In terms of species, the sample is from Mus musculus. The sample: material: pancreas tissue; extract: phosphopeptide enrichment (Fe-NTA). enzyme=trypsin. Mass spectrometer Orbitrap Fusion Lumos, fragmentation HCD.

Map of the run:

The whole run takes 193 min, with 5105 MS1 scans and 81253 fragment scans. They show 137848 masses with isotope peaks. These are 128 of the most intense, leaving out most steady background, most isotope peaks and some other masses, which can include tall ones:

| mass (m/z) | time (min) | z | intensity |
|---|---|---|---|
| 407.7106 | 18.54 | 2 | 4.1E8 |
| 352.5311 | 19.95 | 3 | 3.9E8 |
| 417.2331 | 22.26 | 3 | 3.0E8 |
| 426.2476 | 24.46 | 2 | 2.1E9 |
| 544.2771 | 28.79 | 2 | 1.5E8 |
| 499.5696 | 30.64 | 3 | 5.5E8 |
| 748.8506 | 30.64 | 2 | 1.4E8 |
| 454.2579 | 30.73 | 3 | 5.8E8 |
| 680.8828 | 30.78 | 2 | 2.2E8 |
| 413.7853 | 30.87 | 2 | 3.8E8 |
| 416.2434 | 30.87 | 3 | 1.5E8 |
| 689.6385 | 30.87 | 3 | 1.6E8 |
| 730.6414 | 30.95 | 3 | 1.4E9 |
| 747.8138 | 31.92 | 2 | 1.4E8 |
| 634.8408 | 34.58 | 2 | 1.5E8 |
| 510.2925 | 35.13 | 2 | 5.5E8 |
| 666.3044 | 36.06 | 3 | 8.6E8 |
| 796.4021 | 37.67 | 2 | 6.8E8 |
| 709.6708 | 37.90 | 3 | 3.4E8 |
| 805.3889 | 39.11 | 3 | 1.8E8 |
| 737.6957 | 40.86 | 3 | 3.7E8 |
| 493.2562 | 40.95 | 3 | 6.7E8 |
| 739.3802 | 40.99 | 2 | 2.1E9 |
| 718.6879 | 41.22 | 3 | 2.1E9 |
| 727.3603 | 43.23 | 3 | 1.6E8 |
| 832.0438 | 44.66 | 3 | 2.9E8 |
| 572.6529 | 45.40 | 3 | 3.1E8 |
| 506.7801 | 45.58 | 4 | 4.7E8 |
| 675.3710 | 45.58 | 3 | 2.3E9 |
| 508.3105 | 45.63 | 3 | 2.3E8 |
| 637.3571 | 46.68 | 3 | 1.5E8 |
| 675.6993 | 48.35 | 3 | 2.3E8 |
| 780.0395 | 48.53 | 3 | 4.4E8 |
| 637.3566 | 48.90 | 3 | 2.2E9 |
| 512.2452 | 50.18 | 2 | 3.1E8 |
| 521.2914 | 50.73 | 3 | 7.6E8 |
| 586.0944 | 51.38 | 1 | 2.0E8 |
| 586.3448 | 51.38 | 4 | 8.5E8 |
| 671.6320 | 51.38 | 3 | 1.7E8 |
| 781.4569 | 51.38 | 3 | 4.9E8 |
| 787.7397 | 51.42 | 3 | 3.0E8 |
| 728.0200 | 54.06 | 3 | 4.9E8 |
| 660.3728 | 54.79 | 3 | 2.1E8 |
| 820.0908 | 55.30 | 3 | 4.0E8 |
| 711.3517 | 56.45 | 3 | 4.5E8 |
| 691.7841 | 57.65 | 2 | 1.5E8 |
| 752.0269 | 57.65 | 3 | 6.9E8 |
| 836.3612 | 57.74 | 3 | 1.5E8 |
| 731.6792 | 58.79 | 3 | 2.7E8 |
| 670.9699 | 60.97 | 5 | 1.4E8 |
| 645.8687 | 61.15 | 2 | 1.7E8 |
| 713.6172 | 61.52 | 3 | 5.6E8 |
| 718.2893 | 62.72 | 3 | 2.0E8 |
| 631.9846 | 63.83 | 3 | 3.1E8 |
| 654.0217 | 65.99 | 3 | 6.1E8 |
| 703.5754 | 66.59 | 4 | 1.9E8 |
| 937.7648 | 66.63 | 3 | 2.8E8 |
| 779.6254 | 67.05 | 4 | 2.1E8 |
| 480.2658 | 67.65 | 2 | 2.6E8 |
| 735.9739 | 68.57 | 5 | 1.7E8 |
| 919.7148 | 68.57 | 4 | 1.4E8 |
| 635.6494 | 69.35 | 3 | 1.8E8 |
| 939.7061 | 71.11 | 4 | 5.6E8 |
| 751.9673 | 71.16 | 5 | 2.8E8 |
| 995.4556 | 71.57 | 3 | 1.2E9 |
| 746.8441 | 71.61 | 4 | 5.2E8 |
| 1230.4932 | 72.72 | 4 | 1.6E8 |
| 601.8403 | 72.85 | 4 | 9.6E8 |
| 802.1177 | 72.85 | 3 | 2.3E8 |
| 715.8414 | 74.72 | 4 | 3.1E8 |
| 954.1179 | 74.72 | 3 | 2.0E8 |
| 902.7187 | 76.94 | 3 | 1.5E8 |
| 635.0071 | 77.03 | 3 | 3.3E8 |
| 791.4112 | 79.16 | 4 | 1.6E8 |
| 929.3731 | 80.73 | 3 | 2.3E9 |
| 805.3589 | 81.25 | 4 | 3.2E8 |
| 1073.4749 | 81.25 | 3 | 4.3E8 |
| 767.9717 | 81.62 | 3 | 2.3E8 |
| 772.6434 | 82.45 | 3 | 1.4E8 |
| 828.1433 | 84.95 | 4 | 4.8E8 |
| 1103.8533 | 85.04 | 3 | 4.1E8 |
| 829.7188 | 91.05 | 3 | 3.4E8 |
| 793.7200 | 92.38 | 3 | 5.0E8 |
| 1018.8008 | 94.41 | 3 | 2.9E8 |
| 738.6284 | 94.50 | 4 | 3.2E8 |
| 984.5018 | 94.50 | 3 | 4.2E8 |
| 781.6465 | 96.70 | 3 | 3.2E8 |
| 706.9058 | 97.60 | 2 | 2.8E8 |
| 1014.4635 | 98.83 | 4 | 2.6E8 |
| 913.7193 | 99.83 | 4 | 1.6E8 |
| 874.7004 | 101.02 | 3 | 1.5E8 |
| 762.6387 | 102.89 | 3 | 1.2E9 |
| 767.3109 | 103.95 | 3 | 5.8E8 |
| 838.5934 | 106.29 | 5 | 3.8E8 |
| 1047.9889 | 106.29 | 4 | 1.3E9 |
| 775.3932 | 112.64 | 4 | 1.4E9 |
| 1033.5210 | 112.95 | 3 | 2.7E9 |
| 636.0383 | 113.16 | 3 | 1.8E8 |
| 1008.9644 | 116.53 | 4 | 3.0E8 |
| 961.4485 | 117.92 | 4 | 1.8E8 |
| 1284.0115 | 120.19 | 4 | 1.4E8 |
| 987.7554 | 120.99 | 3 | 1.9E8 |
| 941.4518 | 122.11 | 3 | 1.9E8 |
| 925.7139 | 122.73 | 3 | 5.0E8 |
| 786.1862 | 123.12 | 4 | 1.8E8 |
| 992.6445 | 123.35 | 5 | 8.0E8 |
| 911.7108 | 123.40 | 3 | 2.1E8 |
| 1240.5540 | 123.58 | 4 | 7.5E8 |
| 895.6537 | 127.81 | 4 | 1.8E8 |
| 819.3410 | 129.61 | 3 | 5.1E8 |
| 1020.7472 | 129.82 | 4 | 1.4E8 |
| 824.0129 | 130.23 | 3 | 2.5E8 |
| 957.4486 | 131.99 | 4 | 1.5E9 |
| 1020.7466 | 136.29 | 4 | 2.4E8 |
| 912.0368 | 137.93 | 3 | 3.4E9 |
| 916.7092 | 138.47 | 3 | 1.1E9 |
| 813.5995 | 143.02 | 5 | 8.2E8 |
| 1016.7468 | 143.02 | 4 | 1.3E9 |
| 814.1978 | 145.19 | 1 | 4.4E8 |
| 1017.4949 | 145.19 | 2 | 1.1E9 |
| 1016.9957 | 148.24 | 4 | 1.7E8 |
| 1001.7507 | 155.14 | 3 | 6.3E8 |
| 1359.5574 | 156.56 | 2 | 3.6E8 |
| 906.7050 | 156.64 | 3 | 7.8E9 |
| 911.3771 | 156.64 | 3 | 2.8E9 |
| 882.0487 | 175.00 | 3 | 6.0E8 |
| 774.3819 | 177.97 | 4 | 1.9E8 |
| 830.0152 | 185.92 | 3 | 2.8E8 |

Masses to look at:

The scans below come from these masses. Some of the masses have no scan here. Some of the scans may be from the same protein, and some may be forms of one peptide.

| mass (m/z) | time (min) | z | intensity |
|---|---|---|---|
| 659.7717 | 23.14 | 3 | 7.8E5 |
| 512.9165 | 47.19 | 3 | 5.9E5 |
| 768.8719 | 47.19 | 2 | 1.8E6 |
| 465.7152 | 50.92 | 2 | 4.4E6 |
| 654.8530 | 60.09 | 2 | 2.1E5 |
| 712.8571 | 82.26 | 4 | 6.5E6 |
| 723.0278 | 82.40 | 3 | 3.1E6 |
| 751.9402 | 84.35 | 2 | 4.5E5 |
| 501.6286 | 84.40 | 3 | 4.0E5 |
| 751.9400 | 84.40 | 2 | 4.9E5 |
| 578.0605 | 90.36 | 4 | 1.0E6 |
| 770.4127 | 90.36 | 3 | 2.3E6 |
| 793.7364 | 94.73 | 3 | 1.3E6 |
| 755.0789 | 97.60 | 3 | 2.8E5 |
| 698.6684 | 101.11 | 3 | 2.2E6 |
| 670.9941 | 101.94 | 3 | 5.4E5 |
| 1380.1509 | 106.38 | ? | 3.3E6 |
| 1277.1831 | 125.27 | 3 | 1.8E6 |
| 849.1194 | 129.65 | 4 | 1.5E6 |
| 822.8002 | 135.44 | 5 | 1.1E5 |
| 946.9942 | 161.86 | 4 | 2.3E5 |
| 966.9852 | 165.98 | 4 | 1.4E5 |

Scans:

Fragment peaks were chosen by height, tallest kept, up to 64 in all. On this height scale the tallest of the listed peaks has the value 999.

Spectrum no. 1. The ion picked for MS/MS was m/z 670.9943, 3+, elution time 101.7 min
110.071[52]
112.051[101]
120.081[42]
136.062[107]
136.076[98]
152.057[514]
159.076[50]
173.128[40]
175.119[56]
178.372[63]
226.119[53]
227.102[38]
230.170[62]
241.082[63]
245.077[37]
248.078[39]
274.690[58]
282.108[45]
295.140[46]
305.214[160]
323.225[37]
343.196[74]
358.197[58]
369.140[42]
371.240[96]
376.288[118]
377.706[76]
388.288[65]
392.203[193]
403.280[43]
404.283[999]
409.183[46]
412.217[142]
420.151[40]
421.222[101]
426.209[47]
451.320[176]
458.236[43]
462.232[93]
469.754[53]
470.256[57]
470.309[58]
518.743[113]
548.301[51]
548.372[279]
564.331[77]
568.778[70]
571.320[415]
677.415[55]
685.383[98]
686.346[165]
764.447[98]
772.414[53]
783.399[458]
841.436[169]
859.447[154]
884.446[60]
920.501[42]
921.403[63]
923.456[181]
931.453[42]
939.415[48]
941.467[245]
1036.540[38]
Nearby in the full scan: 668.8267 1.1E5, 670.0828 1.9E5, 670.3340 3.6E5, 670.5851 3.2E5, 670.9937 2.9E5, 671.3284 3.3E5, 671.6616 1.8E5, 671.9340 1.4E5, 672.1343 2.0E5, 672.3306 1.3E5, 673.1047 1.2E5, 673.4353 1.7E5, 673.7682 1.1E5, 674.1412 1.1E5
Putative IDs:
  [+304.2071]-VPS[+79.9663]DSSLGTPDGRPEL 90%
  [+304.2071]-VPSDS[+79.9663]SLGTPDGRPEL 5%
Fragment annotation (best match): 404.28 = b1 | 783.40 = y7 | 571.32 = y5 | 941.47 = y9 | 392.20 = y7²⁺ | 923.46 = y9-H2O | 686.35 = y6 | 305.21 = tag ion | 859.45 = b6-H3PO4 | 376.29 = a1 | 685.38 = b4-H3PO4 | 462.23 = y9-H2O²⁺ | 884.45 = y8 | 358.20 = y3 | 772.41 = b5-H3PO4 | 159.08 = GT internal | 939.42 = b6-H2O | 426.21 = PDGR internal | 1036.54 = y10-H2O | 227.10 = PE internal

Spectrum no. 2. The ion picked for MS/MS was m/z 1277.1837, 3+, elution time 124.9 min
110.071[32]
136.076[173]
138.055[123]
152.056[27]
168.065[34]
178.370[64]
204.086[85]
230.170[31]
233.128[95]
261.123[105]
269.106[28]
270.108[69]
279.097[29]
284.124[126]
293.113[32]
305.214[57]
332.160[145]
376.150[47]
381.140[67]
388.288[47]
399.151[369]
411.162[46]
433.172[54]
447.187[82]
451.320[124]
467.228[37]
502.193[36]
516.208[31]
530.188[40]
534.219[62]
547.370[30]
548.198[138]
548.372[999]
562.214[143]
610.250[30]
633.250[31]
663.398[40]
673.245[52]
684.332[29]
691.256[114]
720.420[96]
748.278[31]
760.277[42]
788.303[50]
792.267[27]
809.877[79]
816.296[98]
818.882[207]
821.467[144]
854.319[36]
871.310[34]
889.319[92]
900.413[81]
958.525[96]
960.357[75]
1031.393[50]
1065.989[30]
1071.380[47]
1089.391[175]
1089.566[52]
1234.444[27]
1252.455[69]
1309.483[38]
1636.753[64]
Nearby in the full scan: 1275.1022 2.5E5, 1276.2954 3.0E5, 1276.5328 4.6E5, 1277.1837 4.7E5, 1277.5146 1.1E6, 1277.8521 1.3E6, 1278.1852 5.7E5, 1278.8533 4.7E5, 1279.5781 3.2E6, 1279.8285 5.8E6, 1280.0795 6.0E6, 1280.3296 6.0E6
Putative IDs:
  [+42.0106]-SYPADDYES[+79.9663]EAAYDPYAYPGDYDMHTGDPK[+304.2071] 85%
  [+42.0106]-SYPADDYESEAAY[+79.9663]DPYAYPGDYDMHTGDPK[+304.2071] 10%
Fragment annotation (best match): 548.37 = y2 | 399.15 = PADD internal | 818.88 = y12²⁺ | 136.08 = imm Y | 332.16 = YPA internal | 821.47 = y5 | 562.21 = PADDY internal | 548.20 = PGDYD internal | 284.12 = PAD internal | 451.32 = y1 | 691.26 = b6 | 261.12 = YP internal | 720.42 = y4 | 958.53 = y6 | 233.13 = YP-CO internal | 447.19 = YPAD internal | 900.41 = y13²⁺ | 809.88 = y12-H2O²⁺ | 270.11 = PGD internal | 1252.46 = b11-H3PO4 | 1636.75 = y12 | 305.21 = tag ion | 433.17 = YPGD internal | 673.25 = b6-H2O | 1089.57 = y7 | 376.15 = YDP internal | 411.16 = HTGD internal | 663.40 = y3 | 854.32 = b7 | 293.11 = b2 | 110.07 = imm H | 1065.99 = y16²⁺ | 279.10 = DY internal | 684.33 = y9²⁺ | 269.11 = MH internal

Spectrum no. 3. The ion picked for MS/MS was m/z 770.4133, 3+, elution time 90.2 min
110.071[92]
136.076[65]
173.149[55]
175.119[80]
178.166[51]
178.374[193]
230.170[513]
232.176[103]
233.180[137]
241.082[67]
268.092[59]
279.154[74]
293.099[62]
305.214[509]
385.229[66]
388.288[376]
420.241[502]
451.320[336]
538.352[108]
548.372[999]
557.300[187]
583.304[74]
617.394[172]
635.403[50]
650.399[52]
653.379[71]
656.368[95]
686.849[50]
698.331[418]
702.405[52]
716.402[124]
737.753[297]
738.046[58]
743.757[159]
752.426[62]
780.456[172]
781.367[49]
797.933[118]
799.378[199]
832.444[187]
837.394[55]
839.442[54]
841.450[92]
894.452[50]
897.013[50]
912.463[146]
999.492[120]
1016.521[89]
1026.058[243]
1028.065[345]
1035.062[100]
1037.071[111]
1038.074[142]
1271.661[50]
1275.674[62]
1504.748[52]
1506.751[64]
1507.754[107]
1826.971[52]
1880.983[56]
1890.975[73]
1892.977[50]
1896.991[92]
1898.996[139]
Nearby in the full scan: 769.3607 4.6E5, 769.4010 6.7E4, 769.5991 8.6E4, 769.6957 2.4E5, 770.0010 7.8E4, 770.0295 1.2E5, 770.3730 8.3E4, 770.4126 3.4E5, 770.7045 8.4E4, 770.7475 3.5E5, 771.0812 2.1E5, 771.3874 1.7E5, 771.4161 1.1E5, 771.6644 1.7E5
Putative IDs:
  [+304.2071]-DYDTLSK[+304.2071]YS[+79.9663]PK[+304.2071] 99%
Fragment annotation: 548.37 = y2 | 305.21 = tag ion | 420.24 = b1 | 698.33 = b3 | 451.32 = y1 | 737.75 = precursor-H3PO4³⁺ | 799.38 = b4 | 832.44 = b9-H3PO4²⁺ | 780.46 = y4-H3PO4 | 617.39 = y3-H3PO4 | 912.46 = b5 | 716.40 = b7²⁺ | 999.49 = b6 | 797.93 = b8²⁺ | 583.30 = b2 | 136.08 = imm Y | 650.40 = y6-H3PO4²⁺ | 894.45 = b5-H2O | 781.37 = b4-H2O

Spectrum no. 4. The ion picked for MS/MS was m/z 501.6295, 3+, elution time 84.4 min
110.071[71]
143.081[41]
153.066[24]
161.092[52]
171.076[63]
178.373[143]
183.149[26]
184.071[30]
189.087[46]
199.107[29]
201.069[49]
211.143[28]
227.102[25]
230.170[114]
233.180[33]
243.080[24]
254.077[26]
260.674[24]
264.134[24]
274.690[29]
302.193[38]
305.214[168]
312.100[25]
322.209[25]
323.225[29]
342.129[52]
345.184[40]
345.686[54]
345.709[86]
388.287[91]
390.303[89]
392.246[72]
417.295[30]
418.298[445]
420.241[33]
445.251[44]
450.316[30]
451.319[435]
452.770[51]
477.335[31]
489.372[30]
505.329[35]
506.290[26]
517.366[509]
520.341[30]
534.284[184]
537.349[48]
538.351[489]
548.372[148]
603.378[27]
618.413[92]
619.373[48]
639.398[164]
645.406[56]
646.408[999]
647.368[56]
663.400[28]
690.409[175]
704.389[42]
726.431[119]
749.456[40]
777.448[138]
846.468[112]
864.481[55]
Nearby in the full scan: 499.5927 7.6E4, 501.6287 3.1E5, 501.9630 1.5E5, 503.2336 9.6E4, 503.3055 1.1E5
Putative IDs:
  [+304.2071]-IVEMSTSK[+304.2071] 99%
Fragment annotation: 646.41 = b3 | 517.37 = b2 | 538.35 = y2 | 418.30 = b1 | 451.32 = y1 | 534.28 = y7-H2O²⁺ | 305.21 = tag ion | 639.40 = y3 | 777.45 = b4 | 726.43 = y4 | 846.47 = b5-H2O | 618.41 = a3 | 390.30 = a1 | 171.08 = ST-H2O internal | 864.48 = b5 | 161.09 = ST-CO internal | 189.09 = ST internal | 749.46 = a4 | 520.34 = y2-H2O | 489.37 = a2 | 260.67 = y2-H2O²⁺

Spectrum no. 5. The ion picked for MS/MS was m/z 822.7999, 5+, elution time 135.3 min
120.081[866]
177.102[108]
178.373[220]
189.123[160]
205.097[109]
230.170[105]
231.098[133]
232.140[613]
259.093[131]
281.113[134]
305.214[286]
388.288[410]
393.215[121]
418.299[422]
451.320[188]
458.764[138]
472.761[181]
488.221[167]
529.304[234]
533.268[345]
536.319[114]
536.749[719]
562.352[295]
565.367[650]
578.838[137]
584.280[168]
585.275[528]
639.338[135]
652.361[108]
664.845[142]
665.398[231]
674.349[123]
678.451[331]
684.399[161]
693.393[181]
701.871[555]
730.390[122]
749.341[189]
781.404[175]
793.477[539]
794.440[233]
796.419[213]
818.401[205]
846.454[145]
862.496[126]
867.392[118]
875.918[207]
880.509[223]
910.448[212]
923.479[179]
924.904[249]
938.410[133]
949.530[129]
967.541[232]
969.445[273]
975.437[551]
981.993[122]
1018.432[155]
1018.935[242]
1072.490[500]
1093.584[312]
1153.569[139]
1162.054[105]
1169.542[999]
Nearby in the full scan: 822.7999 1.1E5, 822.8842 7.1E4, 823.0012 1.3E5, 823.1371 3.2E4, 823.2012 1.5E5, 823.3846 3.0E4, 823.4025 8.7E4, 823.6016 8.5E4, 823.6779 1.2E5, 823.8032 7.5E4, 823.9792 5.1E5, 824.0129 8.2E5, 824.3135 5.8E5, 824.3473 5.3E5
Putative IDs:
  [+304.2071]-LFLDSSGS[+79.9663]PSSLNVTEETMK[+304.2071]EPPPETDSVDGR 80%
Fragment annotation: 1169.54 = y11 | 120.08 = imm F | 536.75 = y10²⁺ | 565.37 = b2 | 232.14 = y2 | 975.44 = y9 | 793.48 = b4 | 585.28 = y11²⁺ | 1072.49 = y10 | 418.30 = b1 | 533.27 = y5 | 678.45 = b3 | 1093.58 = b8-H3PO4 | 562.35 = K[+304.2071]E internal | 305.21 = tag ion | 794.44 = ETMK[+304.2071] internal | 967.54 = b6 | 665.40 = TMK[+304.2071] internal | 880.51 = b5 | 749.34 = y7 | 693.39 = MK[+304.2071]E internal | 488.22 = y9²⁺ | 231.10 = TE internal | 259.09 = EE internal | 949.53 = b6-H2O | 862.50 = b5-H2O | 981.99 = y15²⁺

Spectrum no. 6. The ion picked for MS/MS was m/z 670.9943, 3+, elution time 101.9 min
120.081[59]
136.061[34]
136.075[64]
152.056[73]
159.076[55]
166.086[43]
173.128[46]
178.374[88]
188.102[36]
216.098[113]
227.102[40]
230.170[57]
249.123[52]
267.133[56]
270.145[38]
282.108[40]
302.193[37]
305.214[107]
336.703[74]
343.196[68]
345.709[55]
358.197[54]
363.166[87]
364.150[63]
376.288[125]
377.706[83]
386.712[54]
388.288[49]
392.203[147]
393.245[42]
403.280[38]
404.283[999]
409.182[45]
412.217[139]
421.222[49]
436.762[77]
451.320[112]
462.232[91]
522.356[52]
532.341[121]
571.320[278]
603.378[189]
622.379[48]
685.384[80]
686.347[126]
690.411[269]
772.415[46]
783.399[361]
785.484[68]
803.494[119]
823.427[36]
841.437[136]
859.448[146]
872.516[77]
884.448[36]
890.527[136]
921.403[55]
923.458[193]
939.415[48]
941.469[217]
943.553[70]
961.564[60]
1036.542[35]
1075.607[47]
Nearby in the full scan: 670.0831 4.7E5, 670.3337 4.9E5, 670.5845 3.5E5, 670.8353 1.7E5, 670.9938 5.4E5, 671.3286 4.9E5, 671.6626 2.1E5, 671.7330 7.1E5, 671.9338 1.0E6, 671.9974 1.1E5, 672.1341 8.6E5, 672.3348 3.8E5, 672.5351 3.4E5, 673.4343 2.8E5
The same precursor as scan 1 and at about the same time. Recurring here: that scan's b1, y3, y5, y6, y7, y7²⁺, y8 and y9.
Putative IDs:
  [+304.2071]-VPS[+79.9663]DSSLGTPDGRPEL 95%
Fragment annotation: 404.28 = b1 | 783.40 = y7 | 571.32 = y5 | 941.47 = y9 | 923.46 = y9-H2O | 392.20 = y7²⁺ | 859.45 = b6-H3PO4 | 686.35 = y6 | 376.29 = a1 | 305.21 = tag ion | 462.23 = y9-H2O²⁺ | 685.38 = b4-H3PO4 | 159.08 = GT internal | 358.20 = y3 | 939.42 = b6-H2O | 772.42 = b5-H3PO4 | 227.10 = PE internal | 884.45 = y8 | 1036.54 = y10-H2O

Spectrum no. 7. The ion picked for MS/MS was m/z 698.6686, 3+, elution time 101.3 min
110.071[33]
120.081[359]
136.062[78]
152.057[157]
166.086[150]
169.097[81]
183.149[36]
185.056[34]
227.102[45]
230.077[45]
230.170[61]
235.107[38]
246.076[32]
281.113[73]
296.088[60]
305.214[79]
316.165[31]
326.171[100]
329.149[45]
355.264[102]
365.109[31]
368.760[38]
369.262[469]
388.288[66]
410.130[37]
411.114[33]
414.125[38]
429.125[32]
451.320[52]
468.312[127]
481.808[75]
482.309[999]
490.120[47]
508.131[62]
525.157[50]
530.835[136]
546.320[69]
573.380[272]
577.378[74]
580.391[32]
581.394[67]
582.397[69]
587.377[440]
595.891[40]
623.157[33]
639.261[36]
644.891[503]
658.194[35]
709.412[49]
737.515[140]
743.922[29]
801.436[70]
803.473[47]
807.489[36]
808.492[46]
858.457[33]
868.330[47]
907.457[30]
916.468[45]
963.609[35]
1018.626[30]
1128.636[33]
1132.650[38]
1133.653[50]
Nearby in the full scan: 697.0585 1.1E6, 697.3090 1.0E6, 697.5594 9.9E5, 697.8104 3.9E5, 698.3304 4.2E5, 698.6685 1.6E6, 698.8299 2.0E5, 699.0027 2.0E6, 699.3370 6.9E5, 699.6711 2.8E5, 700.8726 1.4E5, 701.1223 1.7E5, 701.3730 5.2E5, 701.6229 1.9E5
Putative IDs:
  [+304.2071]-K[+304.2071]PEPLDES[+79.9663]DNDF 99%
Fragment annotation: 482.31 = b3²⁺ | 644.89 = b6²⁺ | 369.26 = b1²⁺ | 587.38 = b5²⁺ | 120.08 = imm F | 166.09 = y1 | 737.52 = b1 | 530.84 = b4²⁺ | 326.17 = PLD internal | 305.21 = tag ion | 281.11 = y2 | 801.44 = b9-H3PO4²⁺ | 525.16 = LDES[+79.9663] internal | 709.41 = b7²⁺ | 227.10 = PE internal | 230.08 = DN internal | 963.61 = b3 | 858.46 = b10-H3PO4²⁺ | 743.92 = b8-H3PO4²⁺

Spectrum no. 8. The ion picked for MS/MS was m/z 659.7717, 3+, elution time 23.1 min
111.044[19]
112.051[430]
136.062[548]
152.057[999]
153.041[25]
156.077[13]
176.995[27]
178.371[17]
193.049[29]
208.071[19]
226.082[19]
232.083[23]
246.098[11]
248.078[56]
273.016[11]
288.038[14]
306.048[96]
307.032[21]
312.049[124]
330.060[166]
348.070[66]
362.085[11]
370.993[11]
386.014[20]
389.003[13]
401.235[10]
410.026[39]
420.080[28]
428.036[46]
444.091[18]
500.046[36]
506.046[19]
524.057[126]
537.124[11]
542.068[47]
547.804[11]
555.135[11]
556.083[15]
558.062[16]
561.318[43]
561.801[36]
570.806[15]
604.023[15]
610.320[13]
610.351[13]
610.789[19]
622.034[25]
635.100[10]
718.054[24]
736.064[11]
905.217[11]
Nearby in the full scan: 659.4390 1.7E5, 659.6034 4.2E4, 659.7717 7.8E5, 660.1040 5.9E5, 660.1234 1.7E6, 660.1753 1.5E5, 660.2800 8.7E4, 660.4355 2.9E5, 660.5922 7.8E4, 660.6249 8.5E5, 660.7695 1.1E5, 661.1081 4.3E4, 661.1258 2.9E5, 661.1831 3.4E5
Putative IDs: unknown

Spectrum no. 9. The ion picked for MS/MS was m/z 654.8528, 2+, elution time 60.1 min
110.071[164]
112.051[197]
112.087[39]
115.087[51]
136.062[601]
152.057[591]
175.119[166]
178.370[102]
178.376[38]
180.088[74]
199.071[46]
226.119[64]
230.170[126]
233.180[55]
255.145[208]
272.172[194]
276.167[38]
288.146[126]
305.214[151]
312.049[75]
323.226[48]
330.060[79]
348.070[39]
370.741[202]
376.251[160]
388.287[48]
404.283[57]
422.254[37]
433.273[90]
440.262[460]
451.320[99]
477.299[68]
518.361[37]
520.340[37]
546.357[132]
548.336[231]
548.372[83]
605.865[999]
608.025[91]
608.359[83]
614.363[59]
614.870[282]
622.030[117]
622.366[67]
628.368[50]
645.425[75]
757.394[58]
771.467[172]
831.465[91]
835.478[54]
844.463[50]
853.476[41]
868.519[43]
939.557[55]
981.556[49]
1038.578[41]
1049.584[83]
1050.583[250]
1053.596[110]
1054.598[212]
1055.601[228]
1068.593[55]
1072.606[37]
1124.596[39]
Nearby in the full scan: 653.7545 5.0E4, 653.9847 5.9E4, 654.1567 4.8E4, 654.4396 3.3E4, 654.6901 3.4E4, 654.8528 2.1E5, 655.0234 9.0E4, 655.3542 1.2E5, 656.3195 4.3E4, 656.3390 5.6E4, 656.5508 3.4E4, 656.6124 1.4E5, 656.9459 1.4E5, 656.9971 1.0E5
Putative IDs:
  [+304.2071]-AGIVGS[+79.9663]PAPR 99%
Fragment annotation: 605.87 = precursor-H3PO4²⁺ | 440.26 = y4 | 255.15 = y2-NH3 | 272.17 = y2 | 771.47 = b6-H3PO4 | 175.12 = y1 | 376.25 = b1 | 305.21 = tag ion | 546.36 = b3 | 433.27 = b2 | 645.43 = b4 | 939.56 = b8-H3PO4 | 835.48 = y9-H3PO4 | 868.52 = b7-H3PO4 | 112.09 = imm R-NH3 | 518.36 = a3 | 422.25 = y4-H2O

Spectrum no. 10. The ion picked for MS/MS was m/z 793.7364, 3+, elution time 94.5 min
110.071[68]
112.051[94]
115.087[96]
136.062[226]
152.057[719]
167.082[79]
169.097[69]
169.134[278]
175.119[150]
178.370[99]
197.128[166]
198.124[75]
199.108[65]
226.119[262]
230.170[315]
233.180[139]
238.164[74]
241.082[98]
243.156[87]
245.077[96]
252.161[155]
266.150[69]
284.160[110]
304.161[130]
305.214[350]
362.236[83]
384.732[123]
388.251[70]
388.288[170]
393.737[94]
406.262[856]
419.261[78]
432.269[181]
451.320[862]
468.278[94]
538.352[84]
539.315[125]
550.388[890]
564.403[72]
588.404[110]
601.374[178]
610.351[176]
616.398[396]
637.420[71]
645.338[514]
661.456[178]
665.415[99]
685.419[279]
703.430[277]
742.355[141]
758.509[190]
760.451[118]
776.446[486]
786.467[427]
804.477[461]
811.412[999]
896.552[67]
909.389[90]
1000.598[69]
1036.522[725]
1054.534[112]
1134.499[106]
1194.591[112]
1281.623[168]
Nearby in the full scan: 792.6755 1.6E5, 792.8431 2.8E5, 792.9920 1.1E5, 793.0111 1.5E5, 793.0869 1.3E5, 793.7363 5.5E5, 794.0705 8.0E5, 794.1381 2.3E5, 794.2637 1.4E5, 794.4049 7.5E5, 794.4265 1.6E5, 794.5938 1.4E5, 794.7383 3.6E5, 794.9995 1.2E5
Putative IDs:
  [+304.2071]-TPISTPVSGTPQPS[+79.9663]PMIER 99%
Fragment annotation: 811.41 = y7-H3PO4 | 406.26 = b1 | 1036.52 = y9-H3PO4 | 645.34 = y5 | 804.48 = b5 | 786.47 = b5-H2O | 616.40 = b3 | 305.21 = tag ion | 685.42 = b4-H2O | 169.13 = PV-CO internal | 703.43 = b4 | 226.12 = PQ internal | 1281.62 = y12-H3PO4 | 197.13 = PV internal | 175.12 = y1 | 304.16 = y2 | 1194.59 = y11-H3PO4 | 588.40 = a3 | 284.16 = PVS internal | 1134.50 = y9 | 909.39 = y7 | 198.12 = PQ-CO internal | 266.15 = PVS-H2O internal | 1000.60 = b7 | 199.11 = TP internal

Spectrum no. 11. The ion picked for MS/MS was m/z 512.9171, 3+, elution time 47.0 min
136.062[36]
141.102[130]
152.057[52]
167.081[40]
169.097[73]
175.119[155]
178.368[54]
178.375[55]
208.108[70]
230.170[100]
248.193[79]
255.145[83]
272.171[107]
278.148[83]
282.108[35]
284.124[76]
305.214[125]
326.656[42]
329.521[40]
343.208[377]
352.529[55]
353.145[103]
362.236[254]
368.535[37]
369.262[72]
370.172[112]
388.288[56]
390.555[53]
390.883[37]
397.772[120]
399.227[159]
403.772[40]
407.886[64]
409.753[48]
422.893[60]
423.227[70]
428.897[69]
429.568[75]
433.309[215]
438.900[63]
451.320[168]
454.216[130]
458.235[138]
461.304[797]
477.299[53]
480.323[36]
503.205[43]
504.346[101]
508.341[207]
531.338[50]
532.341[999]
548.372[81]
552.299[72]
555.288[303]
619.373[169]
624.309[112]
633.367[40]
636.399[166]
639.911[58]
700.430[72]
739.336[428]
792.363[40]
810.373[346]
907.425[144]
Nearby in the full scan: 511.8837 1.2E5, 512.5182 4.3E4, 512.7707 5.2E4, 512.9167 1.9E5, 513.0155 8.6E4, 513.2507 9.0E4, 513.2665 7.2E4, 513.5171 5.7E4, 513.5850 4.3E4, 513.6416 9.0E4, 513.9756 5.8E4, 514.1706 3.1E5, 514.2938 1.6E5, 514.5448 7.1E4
Putative IDs:
  [+304.2071]-GVAPADS[+79.9663]PDAPR 99%
Fragment annotation: 532.34 = b3 | 461.30 = b2 | 739.34 = y7-H3PO4 | 343.21 = y3 | 810.37 = y8-H3PO4 | 555.29 = y5 | 362.24 = b1 | 433.31 = a2 | 175.12 = y1 | 907.43 = y9-H3PO4 | 458.24 = y4 | 454.22 = y9-H3PO4²⁺ | 141.10 = AP-CO internal | 305.21 = tag ion | 370.17 = y7-H3PO4²⁺ | 624.31 = y6-H3PO4 | 272.17 = y2 | 504.35 = a3 | 278.15 = y5²⁺ | 255.15 = y2-NH3 | 284.12 = PAD internal | 169.10 = AP internal | 700.43 = b5 | 503.21 = y9²⁺

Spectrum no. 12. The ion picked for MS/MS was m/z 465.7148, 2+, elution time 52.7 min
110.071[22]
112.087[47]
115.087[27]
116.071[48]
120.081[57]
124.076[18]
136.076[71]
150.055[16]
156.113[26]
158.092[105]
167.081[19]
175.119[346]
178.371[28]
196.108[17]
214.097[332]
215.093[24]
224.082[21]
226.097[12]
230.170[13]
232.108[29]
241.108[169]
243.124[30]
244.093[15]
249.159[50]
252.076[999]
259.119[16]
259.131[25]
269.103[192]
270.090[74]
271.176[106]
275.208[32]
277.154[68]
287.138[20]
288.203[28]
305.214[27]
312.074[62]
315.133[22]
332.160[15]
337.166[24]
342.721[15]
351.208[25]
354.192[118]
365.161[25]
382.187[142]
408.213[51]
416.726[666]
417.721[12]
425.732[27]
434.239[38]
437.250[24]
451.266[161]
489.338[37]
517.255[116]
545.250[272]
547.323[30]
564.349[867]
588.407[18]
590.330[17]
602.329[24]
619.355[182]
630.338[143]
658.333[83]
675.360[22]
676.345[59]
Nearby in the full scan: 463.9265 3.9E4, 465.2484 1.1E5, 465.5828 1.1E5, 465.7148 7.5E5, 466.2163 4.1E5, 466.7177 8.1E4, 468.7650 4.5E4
Putative IDs: unassigned

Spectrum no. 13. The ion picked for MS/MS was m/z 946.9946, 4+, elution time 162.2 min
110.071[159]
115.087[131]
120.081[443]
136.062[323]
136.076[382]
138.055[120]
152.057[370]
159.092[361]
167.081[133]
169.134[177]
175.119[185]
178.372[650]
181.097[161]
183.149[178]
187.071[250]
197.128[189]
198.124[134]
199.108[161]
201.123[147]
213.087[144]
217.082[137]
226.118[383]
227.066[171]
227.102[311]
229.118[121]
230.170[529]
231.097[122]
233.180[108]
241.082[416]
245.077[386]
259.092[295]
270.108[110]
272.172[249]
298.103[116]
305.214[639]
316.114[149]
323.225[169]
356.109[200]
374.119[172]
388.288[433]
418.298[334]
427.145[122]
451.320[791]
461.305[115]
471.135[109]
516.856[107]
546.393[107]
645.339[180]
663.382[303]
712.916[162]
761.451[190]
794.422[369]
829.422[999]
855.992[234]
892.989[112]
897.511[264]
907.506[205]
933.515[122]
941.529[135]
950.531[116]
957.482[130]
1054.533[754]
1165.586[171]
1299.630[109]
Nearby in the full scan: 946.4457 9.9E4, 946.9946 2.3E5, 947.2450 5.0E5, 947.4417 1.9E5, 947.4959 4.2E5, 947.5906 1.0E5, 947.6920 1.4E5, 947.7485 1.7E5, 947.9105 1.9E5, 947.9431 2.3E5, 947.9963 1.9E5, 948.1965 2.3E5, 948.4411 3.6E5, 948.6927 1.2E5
Putative IDs:
  [+304.2071]-IMNMIEEIK[+304.2071]T[+79.9663]PISTPVSGTPQPSPMIER 60%
  [+304.2071]-IMNMIEEIK[+304.2071]TPIST[+79.9663]PVSGTPQPSPMIER 10%
  [+304.2071]-IMNMIEEIK[+304.2071]TPIS[+79.9663]TPVSGTPQPSPMIER 5%
  [+304.2071]-IMNMIEEIK[+304.2071]TPISTPVSGT[+79.9663]PQPSPMIER 5%
Fragment annotation (best match): 829.42 = y7 | 1054.53 = y9 | 305.21 = tag ion | 794.42 = b4 | 418.30 = b1 | 663.38 = b3 | 897.51 = b10-H3PO4²⁺ | 855.99 = b9²⁺ | 907.51 = b5 | 175.12 = y1 | 645.34 = y5 | 1165.59 = b7 | 957.48 = y8 | 1299.63 = y12

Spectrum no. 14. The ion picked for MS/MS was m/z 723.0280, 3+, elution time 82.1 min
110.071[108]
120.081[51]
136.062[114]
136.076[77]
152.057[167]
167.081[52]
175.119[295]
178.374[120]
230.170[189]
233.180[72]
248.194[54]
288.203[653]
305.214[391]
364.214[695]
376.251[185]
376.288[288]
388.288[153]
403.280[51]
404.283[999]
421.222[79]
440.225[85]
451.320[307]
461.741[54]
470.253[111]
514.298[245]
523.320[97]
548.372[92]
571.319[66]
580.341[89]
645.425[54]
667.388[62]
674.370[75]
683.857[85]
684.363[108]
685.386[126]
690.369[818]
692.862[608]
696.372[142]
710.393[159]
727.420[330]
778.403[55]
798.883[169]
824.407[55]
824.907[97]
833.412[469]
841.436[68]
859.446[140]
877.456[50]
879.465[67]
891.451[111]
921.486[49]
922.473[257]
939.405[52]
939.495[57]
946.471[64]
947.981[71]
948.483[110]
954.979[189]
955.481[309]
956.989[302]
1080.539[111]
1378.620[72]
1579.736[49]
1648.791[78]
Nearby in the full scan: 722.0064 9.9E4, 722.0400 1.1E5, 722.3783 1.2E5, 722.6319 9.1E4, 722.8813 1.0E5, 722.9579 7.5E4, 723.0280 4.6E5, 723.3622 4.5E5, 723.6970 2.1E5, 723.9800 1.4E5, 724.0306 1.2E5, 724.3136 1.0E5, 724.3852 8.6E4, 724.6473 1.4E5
Against scan 1, this peptide measures about 156.10 Da heavier. The peaks in common include that scan's b1. Moved by the same mass, divided by the ion's charge: scan 1's y3 to 514.30 (y4 here), y5 to 727.42 (y6 here), y7 to 939.50 (y8 here), y7²⁺ to 470.25 (y8²⁺ here).
Putative IDs:
  [+304.2071]-VPS[+79.9663]DSSLGTPDGRPELR 85%
  [+304.2071]-VPSDS[+79.9663]SLGTPDGRPELR 10%
Fragment annotation (best match): 404.28 = b1 | 690.37 = precursor-H3PO4³⁺ | 364.21 = y6²⁺ | 288.20 = y2 | 692.86 = y13²⁺ | 833.41 = y16-H3PO4²⁺ | 305.21 = tag ion | 727.42 = y6 | 175.12 = y1 | 376.29 = a1 | 922.47 = y8-NH3 | 514.30 = y4 | 710.39 = y6-NH3 | 859.45 = b6-H3PO4 | 685.39 = b4-H3PO4 | 1080.54 = y10-NH3 | 891.45 = b15-H3PO4²⁺ | 470.25 = y8²⁺ | 684.36 = y13-H2O²⁺+i | 683.86 = y13-H2O²⁺ | 440.23 = GRPE internal | 939.50 = y8 | 778.40 = b13-H3PO4²⁺ | 461.74 = y8-NH3²⁺ | 921.49 = y8-H2O

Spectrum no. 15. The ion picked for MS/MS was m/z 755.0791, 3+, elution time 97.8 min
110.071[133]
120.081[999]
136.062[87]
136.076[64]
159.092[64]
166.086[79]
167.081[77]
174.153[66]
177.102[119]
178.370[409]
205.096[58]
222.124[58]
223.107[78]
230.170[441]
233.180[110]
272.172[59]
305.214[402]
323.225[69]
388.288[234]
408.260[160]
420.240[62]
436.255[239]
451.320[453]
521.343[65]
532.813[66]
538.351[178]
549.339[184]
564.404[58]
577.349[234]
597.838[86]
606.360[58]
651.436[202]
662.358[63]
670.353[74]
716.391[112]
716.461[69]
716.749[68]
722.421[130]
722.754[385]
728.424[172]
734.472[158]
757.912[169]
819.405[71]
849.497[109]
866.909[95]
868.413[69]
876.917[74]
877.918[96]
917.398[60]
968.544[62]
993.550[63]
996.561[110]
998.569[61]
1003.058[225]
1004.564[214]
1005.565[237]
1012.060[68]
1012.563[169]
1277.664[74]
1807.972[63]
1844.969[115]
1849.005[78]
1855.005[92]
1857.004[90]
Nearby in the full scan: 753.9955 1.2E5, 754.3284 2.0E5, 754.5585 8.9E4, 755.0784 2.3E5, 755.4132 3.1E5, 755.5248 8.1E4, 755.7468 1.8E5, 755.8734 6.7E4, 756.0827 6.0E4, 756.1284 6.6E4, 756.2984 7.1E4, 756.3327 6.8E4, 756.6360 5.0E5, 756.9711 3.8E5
Putative IDs:
  [+304.2071]-MIGK[+304.2071]DYDT[+79.9663]LSK[+304.2071] 99%
Fragment annotation: 451.32 = y1 | 305.21 = tag ion | 436.26 = b1 | 577.35 = b5²⁺ | 651.44 = y3 | 549.34 = b2 | 538.35 = y2 | 757.91 = b8-H3PO4²⁺ | 1012.56 = y6-H3PO4 | 408.26 = a1 | 734.47 = y4-H3PO4 | 722.42 = precursor-H3PO4³⁺ | 716.39 = b7²⁺ | 849.50 = y5-H3PO4 | 521.34 = a2 | 136.08 = imm Y | 606.36 = b3

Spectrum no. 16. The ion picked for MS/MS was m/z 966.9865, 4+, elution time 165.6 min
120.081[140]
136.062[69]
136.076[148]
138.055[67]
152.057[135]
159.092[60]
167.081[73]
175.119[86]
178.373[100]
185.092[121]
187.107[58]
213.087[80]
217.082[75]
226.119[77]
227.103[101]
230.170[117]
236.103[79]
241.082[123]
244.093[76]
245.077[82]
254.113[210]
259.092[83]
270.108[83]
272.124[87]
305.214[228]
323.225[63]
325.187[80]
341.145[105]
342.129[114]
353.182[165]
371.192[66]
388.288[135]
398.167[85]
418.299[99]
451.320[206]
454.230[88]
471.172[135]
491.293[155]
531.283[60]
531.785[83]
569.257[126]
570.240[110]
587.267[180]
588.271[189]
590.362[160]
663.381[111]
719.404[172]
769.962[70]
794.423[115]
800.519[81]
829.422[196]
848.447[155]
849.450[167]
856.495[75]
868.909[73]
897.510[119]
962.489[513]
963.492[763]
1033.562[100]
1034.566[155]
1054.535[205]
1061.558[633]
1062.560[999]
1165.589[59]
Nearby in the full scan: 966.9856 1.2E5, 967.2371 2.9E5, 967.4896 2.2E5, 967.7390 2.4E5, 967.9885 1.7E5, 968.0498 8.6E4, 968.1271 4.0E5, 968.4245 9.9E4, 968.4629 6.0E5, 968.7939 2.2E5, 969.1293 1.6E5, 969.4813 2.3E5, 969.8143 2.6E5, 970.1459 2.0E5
Putative IDs:
  [+304.2071]-IMNMIEEIK[+304.2071]T[+79.9663]PISTPVSGT[+79.9663]PQPSPMIER 35%
  [+304.2071]-IMNMIEEIK[+304.2071]T[+79.9663]PIST[+79.9663]PVSGTPQPSPMIER 20%
  [+304.2071]-IMNMIEEIK[+304.2071]T[+79.9663]PIS[+79.9663]TPVSGTPQPSPMIER 10%
  [+304.2071]-IMNMIEEIK[+304.2071]T[+79.9663]PISTPVS[+79.9663]GTPQPSPMIER 10%
Fragment annotation (best match): 962.49 = precursor-H2O⁴⁺ | 305.21 = tag ion | 1054.54 = y9 | 829.42 = y7 | 897.51 = b10-H3PO4²⁺ | 794.42 = b4 | 663.38 = b3 | 418.30 = b1 | 175.12 = y1 | 1165.59 = b7

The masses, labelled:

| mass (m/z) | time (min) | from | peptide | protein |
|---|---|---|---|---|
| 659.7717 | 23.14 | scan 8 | unknown | - |
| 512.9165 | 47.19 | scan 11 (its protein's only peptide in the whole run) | [+304.2071]-GVAPADS[+79.9663]PDAPR | Ankib1 (rests on one peptide) |
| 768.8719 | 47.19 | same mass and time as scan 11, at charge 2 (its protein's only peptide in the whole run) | [+304.2071]-GVAPADS[+79.9663]PDAPR | Ankib1 (rests on one peptide) |
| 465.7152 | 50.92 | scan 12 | unknown | - |
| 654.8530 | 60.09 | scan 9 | [+304.2071]-AGIVGS[+79.9663]PAPR | Tspyl1 |
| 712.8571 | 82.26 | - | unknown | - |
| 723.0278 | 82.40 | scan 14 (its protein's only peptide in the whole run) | [+304.2071]-VPS[+79.9663]DSSLGTPDGRPELR (site uncertain) | Trip10 (rests on one peptide) |
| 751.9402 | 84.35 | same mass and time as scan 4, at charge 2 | [+304.2071]-IVEMSTSK[+304.2071] | Eif5a (or a close relative) |
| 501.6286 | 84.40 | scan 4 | [+304.2071]-IVEMSTSK[+304.2071] | Eif5a (or a close relative) |
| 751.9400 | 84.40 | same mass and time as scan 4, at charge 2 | [+304.2071]-IVEMSTSK[+304.2071] | Eif5a (or a close relative) |
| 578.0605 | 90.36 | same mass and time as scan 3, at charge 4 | [+304.2071]-DYDTLSK[+304.2071]YS[+79.9663]PK[+304.2071] | Baiap2l1 |
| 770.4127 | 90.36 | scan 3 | [+304.2071]-DYDTLSK[+304.2071]YS[+79.9663]PK[+304.2071] | Baiap2l1 |
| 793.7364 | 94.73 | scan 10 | [+304.2071]-TPISTPVSGTPQPS[+79.9663]PMIER | Baiap2l1 |
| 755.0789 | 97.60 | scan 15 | [+304.2071]-MIGK[+304.2071]DYDT[+79.9663]LSK[+304.2071] | Baiap2l1 |
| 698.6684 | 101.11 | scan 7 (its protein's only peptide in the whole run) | [+304.2071]-K[+304.2071]PEPLDES[+79.9663]DNDF | Cluap1 (rests on one peptide) |
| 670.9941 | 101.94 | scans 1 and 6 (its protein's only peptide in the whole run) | [+304.2071]-VPS[+79.9663]DSSLGTPDGRPEL | Trip10 (rests on one peptide) |
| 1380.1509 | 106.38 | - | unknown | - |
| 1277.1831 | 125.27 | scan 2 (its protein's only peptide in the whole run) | [+42.0106]-SYPADDYES[+79.9663]EAAYDPYAYPGDYDMHTGDPK[+304.2071] (site uncertain) | Eif3l (rests on one peptide) |
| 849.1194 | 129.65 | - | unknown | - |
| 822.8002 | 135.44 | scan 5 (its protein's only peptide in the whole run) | [+304.2071]-LFLDSSGS[+79.9663]PSSLNVTEETMK[+304.2071]EPPPETDSVDGR (uncertain) | Lcor, if the peptide is right (rests on one peptide) |
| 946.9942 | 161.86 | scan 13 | [+304.2071]-IMNMIEEIK[+304.2071]T[+79.9663]PISTPVSGTPQPSPMIER (site uncertain) | Baiap2l1 |
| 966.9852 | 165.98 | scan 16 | [+304.2071]-IMNMIEEIK[+304.2071]T[+79.9663]PISTPVSGT[+79.9663]PQPSPMIER (only a guess) | Baiap2l1, if the peptide is right |

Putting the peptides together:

- Scans 1, 6 and 14: 2 peptides of Cdc42-interacting protein 4 (Trip10, Q8CJ53). These scans cover residues 294-310 of its 603 residues.
- Scans 3, 10, 13 and 15: 4 peptides of BAR/IMD domain-containing adapter protein 2-like 1 (Baiap2l1, Q9DBJ3). These scans cover residues 239-266 and 269-283 of its 514 residues. Scan 16 may belong here too.